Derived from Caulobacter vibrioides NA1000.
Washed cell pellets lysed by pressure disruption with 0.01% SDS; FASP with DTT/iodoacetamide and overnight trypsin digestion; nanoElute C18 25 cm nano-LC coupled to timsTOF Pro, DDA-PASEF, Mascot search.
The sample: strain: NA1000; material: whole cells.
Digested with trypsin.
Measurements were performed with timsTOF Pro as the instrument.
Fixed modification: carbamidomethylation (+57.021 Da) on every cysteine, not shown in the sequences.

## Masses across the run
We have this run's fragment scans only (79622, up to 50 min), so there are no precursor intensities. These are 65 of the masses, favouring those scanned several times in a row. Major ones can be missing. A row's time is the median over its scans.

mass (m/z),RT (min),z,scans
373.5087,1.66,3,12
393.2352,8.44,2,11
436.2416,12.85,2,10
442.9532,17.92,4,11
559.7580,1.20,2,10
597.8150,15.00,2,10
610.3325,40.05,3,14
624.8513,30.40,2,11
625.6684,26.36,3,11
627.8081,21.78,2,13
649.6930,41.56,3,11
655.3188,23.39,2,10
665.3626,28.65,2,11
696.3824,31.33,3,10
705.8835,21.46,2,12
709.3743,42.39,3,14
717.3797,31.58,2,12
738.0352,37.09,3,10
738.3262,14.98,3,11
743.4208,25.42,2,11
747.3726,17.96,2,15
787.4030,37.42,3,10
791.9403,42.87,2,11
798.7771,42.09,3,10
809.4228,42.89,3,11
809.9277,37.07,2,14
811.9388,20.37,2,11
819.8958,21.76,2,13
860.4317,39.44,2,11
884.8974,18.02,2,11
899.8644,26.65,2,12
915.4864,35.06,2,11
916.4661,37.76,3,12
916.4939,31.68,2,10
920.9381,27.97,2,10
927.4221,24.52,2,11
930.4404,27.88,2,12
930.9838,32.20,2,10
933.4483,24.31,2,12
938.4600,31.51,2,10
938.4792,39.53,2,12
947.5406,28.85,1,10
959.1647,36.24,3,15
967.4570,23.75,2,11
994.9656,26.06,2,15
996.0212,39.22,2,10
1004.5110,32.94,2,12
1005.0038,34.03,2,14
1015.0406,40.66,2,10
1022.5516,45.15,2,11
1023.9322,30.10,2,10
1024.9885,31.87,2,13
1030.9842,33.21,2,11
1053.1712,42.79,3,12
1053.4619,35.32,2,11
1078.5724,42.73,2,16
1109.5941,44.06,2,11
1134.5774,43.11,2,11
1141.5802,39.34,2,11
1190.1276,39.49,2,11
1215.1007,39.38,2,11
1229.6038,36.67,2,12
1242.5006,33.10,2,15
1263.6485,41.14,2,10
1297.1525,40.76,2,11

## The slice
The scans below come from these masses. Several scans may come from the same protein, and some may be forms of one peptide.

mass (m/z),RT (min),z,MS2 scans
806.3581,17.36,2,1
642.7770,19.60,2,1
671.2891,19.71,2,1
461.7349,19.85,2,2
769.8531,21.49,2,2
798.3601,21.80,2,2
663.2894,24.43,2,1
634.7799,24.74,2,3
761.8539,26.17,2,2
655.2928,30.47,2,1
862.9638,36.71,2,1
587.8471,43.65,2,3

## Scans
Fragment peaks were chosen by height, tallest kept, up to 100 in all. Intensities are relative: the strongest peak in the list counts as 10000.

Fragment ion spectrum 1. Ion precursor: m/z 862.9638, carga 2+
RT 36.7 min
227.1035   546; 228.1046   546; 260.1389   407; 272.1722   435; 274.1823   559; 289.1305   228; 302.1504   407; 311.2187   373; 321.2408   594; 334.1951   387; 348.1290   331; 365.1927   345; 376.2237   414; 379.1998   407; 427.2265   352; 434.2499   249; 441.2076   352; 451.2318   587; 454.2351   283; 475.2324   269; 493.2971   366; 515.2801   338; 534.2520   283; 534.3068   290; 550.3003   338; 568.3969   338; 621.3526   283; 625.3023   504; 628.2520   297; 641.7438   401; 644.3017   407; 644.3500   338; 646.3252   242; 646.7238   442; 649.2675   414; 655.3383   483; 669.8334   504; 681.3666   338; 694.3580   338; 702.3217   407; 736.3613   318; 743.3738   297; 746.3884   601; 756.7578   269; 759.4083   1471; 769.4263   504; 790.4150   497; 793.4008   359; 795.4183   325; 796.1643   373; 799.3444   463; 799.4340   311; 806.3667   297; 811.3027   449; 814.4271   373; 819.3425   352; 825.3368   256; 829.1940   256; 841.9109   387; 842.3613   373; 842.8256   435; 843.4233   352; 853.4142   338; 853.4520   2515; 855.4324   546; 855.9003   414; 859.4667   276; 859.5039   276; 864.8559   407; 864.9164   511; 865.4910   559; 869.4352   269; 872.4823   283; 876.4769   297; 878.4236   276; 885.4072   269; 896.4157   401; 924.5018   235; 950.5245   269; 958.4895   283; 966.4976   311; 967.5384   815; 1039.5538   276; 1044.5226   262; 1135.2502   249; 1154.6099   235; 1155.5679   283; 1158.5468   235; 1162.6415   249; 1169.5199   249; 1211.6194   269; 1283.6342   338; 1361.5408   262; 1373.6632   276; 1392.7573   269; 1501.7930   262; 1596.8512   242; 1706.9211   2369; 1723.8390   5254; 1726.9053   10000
Fragment annotation:
434.2499: y_3+ +TWK
759.4083: y_6+ +PEV
872.4823: y_7+ +L
1596.8512: y_14+
853.4520: b_8+
427.2265: b_8++
1392.7573: b_13+
644.3500: y_5-H2O+
790.4150: y_14-NH3++
736.3613: b_7-H2O+
Plausible peptides:
  KPEGQDVVLPEVTWK - high, 90%
Source protein: NADH-dependent flavin oxidoreductase (CCNA_03179, A0A0H3CAY7)

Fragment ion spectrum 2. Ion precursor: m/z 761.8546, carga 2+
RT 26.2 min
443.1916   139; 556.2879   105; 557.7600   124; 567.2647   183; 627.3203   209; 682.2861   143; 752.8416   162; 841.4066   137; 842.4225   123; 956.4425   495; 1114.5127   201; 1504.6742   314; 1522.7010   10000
Fragment annotation:
567.2647: y_5+
682.2861: y_6+ +D
443.1916: b_4+
556.2879: b_5+ +I
627.3203: b_6+ +A
841.4066: b_8+ +VD
956.4425: b_9+ +D
1114.5127: b_11+ +AS
557.7600: b_11++
752.8416: precursor-H2O++
1522.7010: precursor+
Plausible peptides:
  NRGDIAVDDASMMK - high, 90%
Source protein: NADH-quinone oxidoreductase subunit K (nuoK, B8GWU1)

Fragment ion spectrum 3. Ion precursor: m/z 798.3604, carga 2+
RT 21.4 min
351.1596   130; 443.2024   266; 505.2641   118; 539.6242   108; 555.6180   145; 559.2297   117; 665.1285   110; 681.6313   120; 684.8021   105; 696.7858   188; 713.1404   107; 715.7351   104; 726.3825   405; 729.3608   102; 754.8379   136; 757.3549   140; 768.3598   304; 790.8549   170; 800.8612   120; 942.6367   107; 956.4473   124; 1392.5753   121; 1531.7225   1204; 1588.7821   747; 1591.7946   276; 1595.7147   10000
Fragment annotation:
351.1596: y_3+ +M(ox)KG
443.2024: b_4+
726.3825: b_7+ +IAV
956.4473: b_9+ +DD
1392.5753: b_13+
696.7858: b_13++
Plausible peptides:
  NRGDIAVDDASMM(ox)KG - moderate, 65%
  NRGDIAVDDASM(ox)MKG - very low, 25%
These differ only in where the modification sits.
Source protein: NADH-quinone oxidoreductase subunit K (nuoK, B8GWU1)

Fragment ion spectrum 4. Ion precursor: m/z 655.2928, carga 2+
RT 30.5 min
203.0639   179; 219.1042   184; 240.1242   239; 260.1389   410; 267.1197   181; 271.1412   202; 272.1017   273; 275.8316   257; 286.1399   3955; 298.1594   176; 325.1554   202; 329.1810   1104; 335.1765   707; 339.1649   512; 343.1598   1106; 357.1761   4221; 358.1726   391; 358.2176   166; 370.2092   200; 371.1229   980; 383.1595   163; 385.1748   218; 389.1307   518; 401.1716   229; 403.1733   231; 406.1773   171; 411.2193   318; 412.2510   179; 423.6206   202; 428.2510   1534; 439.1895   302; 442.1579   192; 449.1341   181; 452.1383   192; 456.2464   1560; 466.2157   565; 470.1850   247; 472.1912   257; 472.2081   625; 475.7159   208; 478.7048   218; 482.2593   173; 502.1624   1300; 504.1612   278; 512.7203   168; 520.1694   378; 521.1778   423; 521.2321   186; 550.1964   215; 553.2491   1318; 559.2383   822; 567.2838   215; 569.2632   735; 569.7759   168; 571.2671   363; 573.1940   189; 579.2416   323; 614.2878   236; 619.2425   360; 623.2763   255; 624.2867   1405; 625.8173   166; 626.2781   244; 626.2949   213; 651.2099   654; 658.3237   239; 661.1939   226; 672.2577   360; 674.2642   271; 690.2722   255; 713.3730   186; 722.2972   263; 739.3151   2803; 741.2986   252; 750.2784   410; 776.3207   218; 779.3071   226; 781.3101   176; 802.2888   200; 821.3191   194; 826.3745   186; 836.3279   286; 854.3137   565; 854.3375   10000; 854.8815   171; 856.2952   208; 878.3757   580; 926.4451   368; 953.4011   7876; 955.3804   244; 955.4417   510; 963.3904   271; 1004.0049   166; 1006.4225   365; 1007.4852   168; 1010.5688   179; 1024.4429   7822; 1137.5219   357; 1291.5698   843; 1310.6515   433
Fragment annotation:
335.1765: y_3+ +MKG
466.2157: y_4+ +M
553.2491: y_5+ +S
624.2867: y_6+ +A
739.3151: y_7+ +D
854.3375: y_8+ +D
953.4011: y_9+ +V
1024.4429: y_10+ +A
512.7203: y_10++
1137.5219: y_11+ +I
569.2632: y_11++
286.1399: b_3+ +GDI
357.1761: b_4+ +A
456.2464: b_5+ +V
571.2671: b_6+ +D
722.2972: y_7-NH3+
836.3279: y_8-H2O+
1006.4225: y_10-H2O+
339.1649: b_4-H2O+
329.1810: a_4+
428.2510: a_5+
389.1307: int(DDAS)
Plausible peptides:
  GDIAVDDASMMKG - very high, 99%
Source protein: NADH-quinone oxidoreductase subunit K (nuoK, B8GWU1)

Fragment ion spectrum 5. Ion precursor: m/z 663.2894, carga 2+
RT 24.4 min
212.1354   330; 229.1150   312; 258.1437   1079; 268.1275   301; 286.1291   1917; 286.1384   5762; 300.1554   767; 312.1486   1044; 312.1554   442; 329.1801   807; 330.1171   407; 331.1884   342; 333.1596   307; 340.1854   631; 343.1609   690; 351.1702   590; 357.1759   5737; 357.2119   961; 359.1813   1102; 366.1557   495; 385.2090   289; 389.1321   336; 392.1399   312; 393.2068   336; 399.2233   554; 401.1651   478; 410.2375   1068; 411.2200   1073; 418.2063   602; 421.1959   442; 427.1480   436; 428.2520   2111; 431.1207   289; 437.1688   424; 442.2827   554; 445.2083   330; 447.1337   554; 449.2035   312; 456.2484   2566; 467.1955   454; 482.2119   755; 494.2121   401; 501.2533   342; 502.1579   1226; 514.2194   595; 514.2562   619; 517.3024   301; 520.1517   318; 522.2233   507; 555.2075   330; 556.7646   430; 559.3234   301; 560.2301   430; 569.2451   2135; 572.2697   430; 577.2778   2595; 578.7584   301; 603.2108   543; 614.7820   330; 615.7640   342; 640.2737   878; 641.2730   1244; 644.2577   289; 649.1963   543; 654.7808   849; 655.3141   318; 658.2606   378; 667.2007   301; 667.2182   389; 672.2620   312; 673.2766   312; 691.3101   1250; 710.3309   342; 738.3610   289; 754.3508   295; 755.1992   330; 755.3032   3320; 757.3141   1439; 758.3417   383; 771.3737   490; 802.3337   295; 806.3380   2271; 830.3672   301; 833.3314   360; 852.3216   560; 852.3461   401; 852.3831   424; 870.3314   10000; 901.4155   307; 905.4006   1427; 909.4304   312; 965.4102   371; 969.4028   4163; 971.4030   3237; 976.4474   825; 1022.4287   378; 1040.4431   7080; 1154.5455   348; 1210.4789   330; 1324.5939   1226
Relative to scan 4, this peptide measures about 15.99 Da heavier. Shared peaks include scan 4's b_3+, b_4+ and b_5+. Shifted by that mass: that scan's y_3+ to 351.1702, y_4+ to 482.2119, y_5+ to 569.2451, y_6+ to 640.2737, y_7+ to 755.3032.
Fragment annotation:
351.1702: y_3+ +M(ox)KG
482.2119: y_4+ +M
569.2451: y_5+ +S
640.2737: y_6+ +A
755.3032: y_7+ +D
870.3314: y_8+ +D
969.4028: y_9+ +V
1040.4431: y_10+ +A
286.1384: b_3+ +GDI
357.1759: b_4+ +A
456.2484: b_5+ +V
333.1596: y_3-H2O+
691.3101: y_7-CH4SO+
806.3380: y_8-CH4SO+
852.3216: y_8-H2O+
905.4006: y_9-CH4SO+
976.4474: y_10-CH4SO+
1022.4287: y_10-H2O+
268.1275: b_3-H2O+
258.1437: a_3+
329.1801: a_4+
428.2520: a_5+
654.7808: precursor-NH3++
300.1554: int(DIA)
389.1321: int(DDAS)
399.2233: int(DIAV)
401.1651: int(AVDD)
494.2121: int(SMM(ox)K)
Plausible peptides:
  GDIAVDDASMM(ox)KG - high, 95%
Source protein: NADH-quinone oxidoreductase subunit K (nuoK, B8GWU1)

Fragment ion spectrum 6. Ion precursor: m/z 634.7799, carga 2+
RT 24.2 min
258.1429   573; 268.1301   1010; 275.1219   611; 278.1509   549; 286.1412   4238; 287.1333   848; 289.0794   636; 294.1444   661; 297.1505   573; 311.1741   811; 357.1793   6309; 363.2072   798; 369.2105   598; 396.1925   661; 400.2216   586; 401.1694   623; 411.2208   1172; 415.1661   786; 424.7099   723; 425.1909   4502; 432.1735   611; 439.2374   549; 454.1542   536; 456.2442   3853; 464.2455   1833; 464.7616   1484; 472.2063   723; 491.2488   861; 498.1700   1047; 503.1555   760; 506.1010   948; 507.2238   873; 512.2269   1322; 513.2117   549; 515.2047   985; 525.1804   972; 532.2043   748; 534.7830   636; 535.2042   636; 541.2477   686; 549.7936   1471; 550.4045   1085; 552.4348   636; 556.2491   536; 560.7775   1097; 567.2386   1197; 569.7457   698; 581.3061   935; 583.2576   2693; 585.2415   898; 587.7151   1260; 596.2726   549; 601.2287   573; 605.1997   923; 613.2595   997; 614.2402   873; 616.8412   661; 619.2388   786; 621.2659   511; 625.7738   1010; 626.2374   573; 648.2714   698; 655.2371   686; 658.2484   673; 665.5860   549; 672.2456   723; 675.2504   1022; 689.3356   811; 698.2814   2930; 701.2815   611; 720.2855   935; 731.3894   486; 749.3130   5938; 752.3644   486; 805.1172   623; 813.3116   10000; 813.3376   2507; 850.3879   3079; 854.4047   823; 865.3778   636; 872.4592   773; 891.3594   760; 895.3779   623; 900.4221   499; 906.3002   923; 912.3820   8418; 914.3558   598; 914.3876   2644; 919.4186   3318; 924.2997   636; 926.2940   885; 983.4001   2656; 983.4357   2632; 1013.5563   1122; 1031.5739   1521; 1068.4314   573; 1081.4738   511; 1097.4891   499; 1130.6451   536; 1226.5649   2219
Compared with scan 5, the neutral mass is about 57.02 Da lighter. Shared peaks include that scan's b_3+, b_4+ and b_5+. Moved by the same mass: scan 5's y_4+ to 425.1909 (y_3+ here), y_5+ to 512.2269 (y_4+ here), y_6+ to 583.2576 (y_5+ here), y_7+ to 698.2814 (y_6+ here), y_8+ to 813.3116 (y_7+ here).
Fragment annotation:
278.1509: y_2+ +MK
425.1909: y_3+ +M(ox)
512.2269: y_4+ +S
583.2576: y_5+ +A
698.2814: y_6+ +D
813.3116: y_7+ +D
912.3820: y_8+ +V
983.4001: y_9+ +A
286.1412: b_3+ +GDI
357.1793: b_4+ +A
456.2442: b_5+ +V
749.3130: y_7-CH4SO+
919.4186: y_9-CH4SO+
268.1301: b_3-H2O+
258.1429: a_3+
625.7738: precursor-H2O++
401.1694: int(AVDD)
Plausible peptides:
  GDIAVDDASM(ox)MK - low, 50%
  GDIAVDDASMM(ox)K - low, 45%
These differ only in where the modification sits.
Source protein: NADH-quinone oxidoreductase subunit K (nuoK, B8GWU1)

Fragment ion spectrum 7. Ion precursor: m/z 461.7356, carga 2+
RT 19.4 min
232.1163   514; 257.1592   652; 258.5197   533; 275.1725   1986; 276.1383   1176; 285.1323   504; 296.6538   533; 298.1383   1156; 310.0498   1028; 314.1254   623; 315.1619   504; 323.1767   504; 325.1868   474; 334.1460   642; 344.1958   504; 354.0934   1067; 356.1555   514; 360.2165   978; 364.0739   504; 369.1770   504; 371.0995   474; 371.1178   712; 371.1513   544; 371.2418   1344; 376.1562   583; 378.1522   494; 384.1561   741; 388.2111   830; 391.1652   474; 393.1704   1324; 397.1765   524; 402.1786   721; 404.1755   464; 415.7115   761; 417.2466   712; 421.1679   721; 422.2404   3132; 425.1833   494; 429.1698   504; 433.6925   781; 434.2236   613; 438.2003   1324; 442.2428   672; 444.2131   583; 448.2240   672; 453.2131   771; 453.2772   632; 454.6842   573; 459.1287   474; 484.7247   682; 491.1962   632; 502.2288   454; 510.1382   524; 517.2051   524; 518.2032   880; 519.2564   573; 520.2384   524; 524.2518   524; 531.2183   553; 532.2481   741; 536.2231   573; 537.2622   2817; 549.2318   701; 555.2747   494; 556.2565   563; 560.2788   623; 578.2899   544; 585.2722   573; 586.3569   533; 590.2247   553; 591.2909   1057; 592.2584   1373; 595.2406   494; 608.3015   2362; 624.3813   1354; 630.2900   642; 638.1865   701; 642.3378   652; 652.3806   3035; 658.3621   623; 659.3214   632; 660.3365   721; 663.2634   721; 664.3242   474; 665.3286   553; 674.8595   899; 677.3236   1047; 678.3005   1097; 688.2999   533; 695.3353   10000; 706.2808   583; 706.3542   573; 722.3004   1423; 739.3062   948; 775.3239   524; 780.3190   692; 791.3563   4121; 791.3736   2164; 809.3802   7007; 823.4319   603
Fragment annotation:
275.1725: y_2+ +QK
422.2404: y_3+ +F
537.2622: y_4+ +D
608.3015: y_5+ +A
695.3353: y_6+ +S
809.3802: y_7+ +N
315.1619: b_3+ +LNS
257.1592: y_2-H2O+
519.2564: y_4-H2O+
520.2384: y_4-NH3+
677.3236: y_6-H2O+
678.3005: y_6-NH3+
791.3736: y_7-H2O+
298.1383: b_3-NH3+
369.1770: b_4-NH3+
630.2900: b_6-H2O+
453.2131: precursor-NH3++
421.1679: int(SADF)
Plausible peptides:
  LNSADFQK - very high, 99%
Source protein: NADH-dependent flavin oxidoreductase (CCNA_03179, A0A0H3CAY7)

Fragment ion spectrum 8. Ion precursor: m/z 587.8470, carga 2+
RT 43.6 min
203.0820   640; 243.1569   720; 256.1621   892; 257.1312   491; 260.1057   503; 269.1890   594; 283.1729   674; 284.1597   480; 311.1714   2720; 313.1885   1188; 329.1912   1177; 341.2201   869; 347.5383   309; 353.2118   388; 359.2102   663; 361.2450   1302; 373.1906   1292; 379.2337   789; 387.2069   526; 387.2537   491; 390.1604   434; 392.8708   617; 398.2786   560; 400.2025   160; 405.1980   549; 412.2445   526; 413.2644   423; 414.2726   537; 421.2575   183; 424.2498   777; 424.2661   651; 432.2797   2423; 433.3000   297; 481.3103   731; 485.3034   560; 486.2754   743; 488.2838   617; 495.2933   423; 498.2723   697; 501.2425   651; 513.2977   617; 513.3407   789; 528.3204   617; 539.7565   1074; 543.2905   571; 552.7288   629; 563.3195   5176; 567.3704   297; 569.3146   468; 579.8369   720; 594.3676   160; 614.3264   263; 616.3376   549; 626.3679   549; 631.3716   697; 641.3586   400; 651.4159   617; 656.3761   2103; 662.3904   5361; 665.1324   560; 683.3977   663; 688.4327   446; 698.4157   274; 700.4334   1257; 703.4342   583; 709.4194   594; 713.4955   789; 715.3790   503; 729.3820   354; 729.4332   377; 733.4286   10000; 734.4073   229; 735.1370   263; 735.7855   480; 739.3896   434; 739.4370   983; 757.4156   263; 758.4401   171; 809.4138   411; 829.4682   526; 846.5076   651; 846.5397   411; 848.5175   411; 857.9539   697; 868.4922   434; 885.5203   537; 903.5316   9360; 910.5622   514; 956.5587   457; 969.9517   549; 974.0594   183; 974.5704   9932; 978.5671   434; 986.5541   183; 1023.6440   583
Fragment annotation:
361.2450: y_3+ +LTK
432.2797: y_4+ +A
563.3195: y_5+ +M
662.3904: y_6+ +V
733.4286: y_7+ +A
846.5076: y_8+ +L
903.5316: y_9+ +G
974.5704: y_10+ +A
513.2977: b_6+
414.2726: y_4-H2O+
885.5203: y_9-H2O+
956.5587: y_10-H2O+
311.1714: b_4-H2O+
424.2498: b_5-H2O+
495.2933: b_6-H2O+
594.3676: b_7-H2O+
313.1885: int(AGLA)
341.2201: int(GLAV)
373.1906: int(AVMA)
Plausible peptides:
  SLAGLAVMALTK - very high, 99%
Source protein: NADH-dependent flavin oxidoreductase (CCNA_03179, A0A0H3CAY7)

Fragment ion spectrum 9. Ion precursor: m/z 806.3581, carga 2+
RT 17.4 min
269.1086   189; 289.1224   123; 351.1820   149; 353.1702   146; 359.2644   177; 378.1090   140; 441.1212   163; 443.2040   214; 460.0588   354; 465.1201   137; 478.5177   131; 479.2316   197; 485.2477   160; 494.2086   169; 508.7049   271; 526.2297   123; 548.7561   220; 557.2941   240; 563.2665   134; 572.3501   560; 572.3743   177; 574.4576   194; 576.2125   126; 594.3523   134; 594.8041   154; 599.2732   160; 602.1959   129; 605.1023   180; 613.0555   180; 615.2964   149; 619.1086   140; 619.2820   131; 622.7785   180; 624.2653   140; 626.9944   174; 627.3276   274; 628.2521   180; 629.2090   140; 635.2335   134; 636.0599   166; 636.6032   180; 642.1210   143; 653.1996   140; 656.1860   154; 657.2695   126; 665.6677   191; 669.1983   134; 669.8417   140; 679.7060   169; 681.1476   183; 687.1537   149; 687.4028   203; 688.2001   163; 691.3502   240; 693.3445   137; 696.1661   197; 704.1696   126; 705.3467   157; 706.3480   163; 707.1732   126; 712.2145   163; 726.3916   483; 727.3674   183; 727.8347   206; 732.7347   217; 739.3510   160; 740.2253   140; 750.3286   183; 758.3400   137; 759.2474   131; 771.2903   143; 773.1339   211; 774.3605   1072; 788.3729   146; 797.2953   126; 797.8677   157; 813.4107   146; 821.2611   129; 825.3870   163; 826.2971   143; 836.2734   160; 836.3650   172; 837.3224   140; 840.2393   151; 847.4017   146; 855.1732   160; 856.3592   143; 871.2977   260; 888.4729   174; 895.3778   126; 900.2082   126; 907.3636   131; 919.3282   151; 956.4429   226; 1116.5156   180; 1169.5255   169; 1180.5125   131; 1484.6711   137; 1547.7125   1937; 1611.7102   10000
Relative to scan 2, this peptide measures about 89.01 Da heavier. Recurring here: that scan's b_6+ and b_9+. Moved by the same mass: that scan's y_6+ to 771.2903 (y_7+ here).
Fragment annotation:
771.2903: y_7+
1169.5255: y_11+
443.2040: b_4+
627.3276: b_6+ +IA
726.3916: b_7+ +V
956.4429: b_9+ +DD
548.7561: b_11-H2O++
774.3605: precursor-CH4SO++
1611.7102: precursor+
Plausible peptides:
  NRGDIAVDDASM(ox)M(ox)KG - high, 90%
Source protein: NADH-quinone oxidoreductase subunit K (nuoK, B8GWU1)

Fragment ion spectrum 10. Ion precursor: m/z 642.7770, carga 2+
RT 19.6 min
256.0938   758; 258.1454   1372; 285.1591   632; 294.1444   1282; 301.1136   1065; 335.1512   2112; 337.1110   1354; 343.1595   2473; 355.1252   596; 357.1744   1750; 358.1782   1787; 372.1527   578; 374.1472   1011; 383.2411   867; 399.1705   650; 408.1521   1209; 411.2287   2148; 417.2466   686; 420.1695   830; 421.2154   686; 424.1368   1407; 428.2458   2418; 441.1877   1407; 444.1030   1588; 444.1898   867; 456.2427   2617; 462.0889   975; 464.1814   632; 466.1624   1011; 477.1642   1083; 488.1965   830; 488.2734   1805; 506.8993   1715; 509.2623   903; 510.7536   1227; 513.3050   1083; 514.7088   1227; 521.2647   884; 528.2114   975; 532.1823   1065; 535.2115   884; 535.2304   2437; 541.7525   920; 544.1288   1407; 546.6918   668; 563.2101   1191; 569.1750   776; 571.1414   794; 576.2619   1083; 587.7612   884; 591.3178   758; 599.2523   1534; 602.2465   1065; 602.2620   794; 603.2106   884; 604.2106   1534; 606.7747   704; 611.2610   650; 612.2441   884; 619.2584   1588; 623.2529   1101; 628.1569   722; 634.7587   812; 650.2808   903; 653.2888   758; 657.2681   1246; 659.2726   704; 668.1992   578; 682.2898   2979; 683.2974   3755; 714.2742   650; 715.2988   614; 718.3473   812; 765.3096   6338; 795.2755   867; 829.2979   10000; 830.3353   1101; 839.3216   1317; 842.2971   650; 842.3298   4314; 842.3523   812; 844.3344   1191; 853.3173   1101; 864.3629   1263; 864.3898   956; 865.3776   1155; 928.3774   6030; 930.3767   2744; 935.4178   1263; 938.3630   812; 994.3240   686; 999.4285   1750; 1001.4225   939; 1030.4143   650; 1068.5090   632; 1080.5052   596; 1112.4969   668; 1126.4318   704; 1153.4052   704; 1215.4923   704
Against scan 5, this peptide measures about 41.02 Da lighter. Shared peaks include scan 5's b_4+ and b_5+. Moved by the same mass: that scan's y_4+ to 441.1877 (y_3+ here), y_5+ to 528.2114 (y_4+ here), y_6+ to 599.2523 (y_5+ here), y_7+ to 714.2742 (y_6+ here), y_8+ to 829.2979 (y_7+ here).
Fragment annotation:
294.1444: y_2+ +M(ox)K
441.1877: y_3+ +M(ox)
528.2114: y_4+ +S
599.2523: y_5+ +A
714.2742: y_6+ +D
829.2979: y_7+ +D
928.3774: y_8+ +V
999.4285: y_9+ +A
1112.4969: y_10+ +I
357.1744: b_4+
456.2427: b_5+ +V
650.2808: y_6-CH4SO+
765.3096: y_7-CH4SO+
258.1454: a_3+
428.2458: a_5+
Plausible peptides:
  GDIAVDDASM(ox)M(ox)K - very high, 99%
Source protein: NADH-quinone oxidoreductase subunit K (nuoK, B8GWU1)

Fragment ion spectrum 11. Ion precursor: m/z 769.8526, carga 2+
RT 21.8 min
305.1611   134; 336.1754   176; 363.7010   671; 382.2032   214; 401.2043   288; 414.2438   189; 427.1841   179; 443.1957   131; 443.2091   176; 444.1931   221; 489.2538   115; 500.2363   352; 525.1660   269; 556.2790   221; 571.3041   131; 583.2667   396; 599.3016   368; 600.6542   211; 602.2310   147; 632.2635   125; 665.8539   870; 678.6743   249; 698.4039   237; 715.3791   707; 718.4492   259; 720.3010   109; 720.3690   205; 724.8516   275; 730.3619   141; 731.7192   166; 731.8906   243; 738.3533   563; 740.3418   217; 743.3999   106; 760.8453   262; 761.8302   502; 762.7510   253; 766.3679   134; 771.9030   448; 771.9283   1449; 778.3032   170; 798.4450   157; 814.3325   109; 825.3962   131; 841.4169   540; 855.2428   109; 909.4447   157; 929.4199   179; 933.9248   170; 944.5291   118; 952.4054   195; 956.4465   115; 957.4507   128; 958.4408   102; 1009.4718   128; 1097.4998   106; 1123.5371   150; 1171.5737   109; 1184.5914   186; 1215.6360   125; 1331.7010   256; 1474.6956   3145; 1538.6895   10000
Fragment annotation:
583.2667: y_5+
443.1957: b_4+
556.2790: b_5+ +I
363.7010: b_7++ +AV
841.4169: b_8+ +D
956.4465: b_9+ +D
1009.4718: b_10-H2O+
1097.4998: b_11-NH3+
760.8453: precursor-H2O++
1538.6895: precursor+
957.4507: b_9+ isotope
Plausible peptides:
  NRGDIAVDDASM(ox)MK - low, 50%
  NRGDIAVDDASMM(ox)K - low, 40%
These differ only in where the modification sits.
Source protein: NADH-quinone oxidoreductase subunit K (nuoK, B8GWU1)

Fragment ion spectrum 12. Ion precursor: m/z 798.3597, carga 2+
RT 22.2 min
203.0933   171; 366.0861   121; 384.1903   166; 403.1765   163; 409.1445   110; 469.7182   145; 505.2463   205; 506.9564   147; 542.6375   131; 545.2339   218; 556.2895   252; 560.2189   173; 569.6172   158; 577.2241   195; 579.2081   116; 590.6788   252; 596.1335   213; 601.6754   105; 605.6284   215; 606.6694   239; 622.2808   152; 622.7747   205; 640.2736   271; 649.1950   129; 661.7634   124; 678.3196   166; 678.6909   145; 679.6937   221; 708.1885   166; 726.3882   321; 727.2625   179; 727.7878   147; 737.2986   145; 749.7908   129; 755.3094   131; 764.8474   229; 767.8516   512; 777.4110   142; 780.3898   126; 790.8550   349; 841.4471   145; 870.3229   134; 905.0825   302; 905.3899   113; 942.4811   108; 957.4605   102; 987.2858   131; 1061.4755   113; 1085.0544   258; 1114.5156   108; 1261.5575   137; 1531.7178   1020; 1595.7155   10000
Compared with scan 5, the neutral mass is about 270.14 Da heavier. Shared peaks include scan 5's y_6+, y_7+ and y_8+. Shifted by that mass: scan 5's b_3+ to 556.2895 (b_5+ here), b_5+ to 726.3882 (b_7+ here).
Fragment annotation:
640.2736: y_6+
755.3094: y_7+ +D
870.3229: y_8+ +D
556.2895: b_5+
726.3882: b_7+ +AV
1114.5156: b_11+
1261.5575: b_12+ +M(ox)
622.2808: y_6-H2O+
737.2986: y_7-H2O+
469.7182: b_9-H2O++
505.2463: b_10-H2O++
622.7747: b_12-NH3++
1595.7155: precursor+
Plausible peptides:
  NRGDIAVDDASM(ox)MKG - moderate, 80%
  NRGDIAVDDASMM(ox)KG - very low, 10%
These differ only in where the modification sits.
Source protein: NADH-quinone oxidoreductase subunit K (nuoK, B8GWU1)

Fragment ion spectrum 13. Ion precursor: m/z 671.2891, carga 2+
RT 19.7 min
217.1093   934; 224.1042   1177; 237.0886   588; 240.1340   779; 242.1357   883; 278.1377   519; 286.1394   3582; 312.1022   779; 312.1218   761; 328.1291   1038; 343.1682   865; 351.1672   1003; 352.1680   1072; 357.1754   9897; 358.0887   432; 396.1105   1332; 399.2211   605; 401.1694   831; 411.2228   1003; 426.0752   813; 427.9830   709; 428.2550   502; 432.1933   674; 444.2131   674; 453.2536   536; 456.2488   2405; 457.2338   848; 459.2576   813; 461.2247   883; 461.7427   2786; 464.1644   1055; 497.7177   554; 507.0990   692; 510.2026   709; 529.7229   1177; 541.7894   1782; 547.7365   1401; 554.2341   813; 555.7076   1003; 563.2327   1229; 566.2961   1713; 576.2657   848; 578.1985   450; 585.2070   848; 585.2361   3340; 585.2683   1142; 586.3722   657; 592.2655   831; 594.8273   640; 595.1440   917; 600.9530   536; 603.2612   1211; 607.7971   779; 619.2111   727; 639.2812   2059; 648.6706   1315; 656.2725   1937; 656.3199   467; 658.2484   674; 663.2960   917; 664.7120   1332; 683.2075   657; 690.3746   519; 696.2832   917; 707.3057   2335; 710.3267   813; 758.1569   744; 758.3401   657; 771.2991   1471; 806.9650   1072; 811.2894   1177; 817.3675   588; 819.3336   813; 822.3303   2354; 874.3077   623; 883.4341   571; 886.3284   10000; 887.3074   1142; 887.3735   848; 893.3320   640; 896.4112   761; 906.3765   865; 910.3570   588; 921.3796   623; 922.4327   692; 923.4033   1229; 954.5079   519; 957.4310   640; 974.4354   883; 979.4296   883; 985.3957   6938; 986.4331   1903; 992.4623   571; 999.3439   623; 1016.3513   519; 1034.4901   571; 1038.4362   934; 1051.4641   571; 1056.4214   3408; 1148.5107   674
Compared with scan 5, this peptide measures about 16.00 Da heavier. Shared peaks include that scan's b_3+, b_4+, b_5+ and y_3+. Moved by the same mass: that scan's y_5+ to 585.2361, y_6+ to 656.2725, y_7+ to 771.2991, y_8+ to 886.3284, y_9+ to 985.3957.
Fragment annotation:
351.1672: y_3+ +M(ox)KG
585.2361: y_5+ +SM(ox)
656.2725: y_6+ +A
771.2991: y_7+ +D
886.3284: y_8+ +D
985.3957: y_9+ +V
1056.4214: y_10+ +A
585.2683: y_11++ +I
286.1394: b_3+ +GDI
357.1754: b_4+ +A
456.2488: b_5+ +V
707.3057: y_7-CH4SO+
822.3303: y_8-CH4SO+
399.2211: int(DIAV)
401.1694: int(AVDD)
510.2026: int(SM(ox)M(ox)K)
Plausible peptides:
  GDIAVDDASM(ox)M(ox)KG - very high, 99%
Source protein: NADH-quinone oxidoreductase subunit K (nuoK, B8GWU1)

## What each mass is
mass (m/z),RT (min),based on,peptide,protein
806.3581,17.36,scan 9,NRGDIAVDDASM(ox)M(ox)KG,nuoK
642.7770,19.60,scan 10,GDIAVDDASM(ox)M(ox)K,nuoK
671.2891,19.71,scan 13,GDIAVDDASM(ox)M(ox)KG,nuoK
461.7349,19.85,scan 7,LNSADFQK,NADH-dependent flavin oxidoreductase (A0A0H3CAY7)
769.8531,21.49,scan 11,NRGDIAVDDASM(ox)MK (site uncertain),nuoK
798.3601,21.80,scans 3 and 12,NRGDIAVDDASM(ox)MKG (site uncertain),nuoK
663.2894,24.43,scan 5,GDIAVDDASMM(ox)KG,nuoK
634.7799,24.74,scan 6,GDIAVDDASM(ox)MK (site uncertain),nuoK
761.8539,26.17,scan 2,NRGDIAVDDASMMK,nuoK
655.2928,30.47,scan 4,GDIAVDDASMMKG,nuoK
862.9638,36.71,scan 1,KPEGQDVVLPEVTWK,NADH-dependent flavin oxidoreductase (A0A0H3CAY7)
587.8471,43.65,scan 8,SLAGLAVMALTK,NADH-dependent flavin oxidoreductase (A0A0H3CAY7)

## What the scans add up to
- Scans 1, 7 and 8: 3 peptides of NADH-dependent flavin oxidoreductase (CCNA_03179, A0A0H3CAY7). These scans cover residues 229-236, 353-367 and 370-381 of its 425 residues.
- Scans 2, 3, 4, 5, 6, 9, 10, 11, 12 and 13: 4 peptides of NADH-quinone oxidoreductase subunit K (nuoK, B8GWU1). These scans cover residues 87-101 of its 101 residues.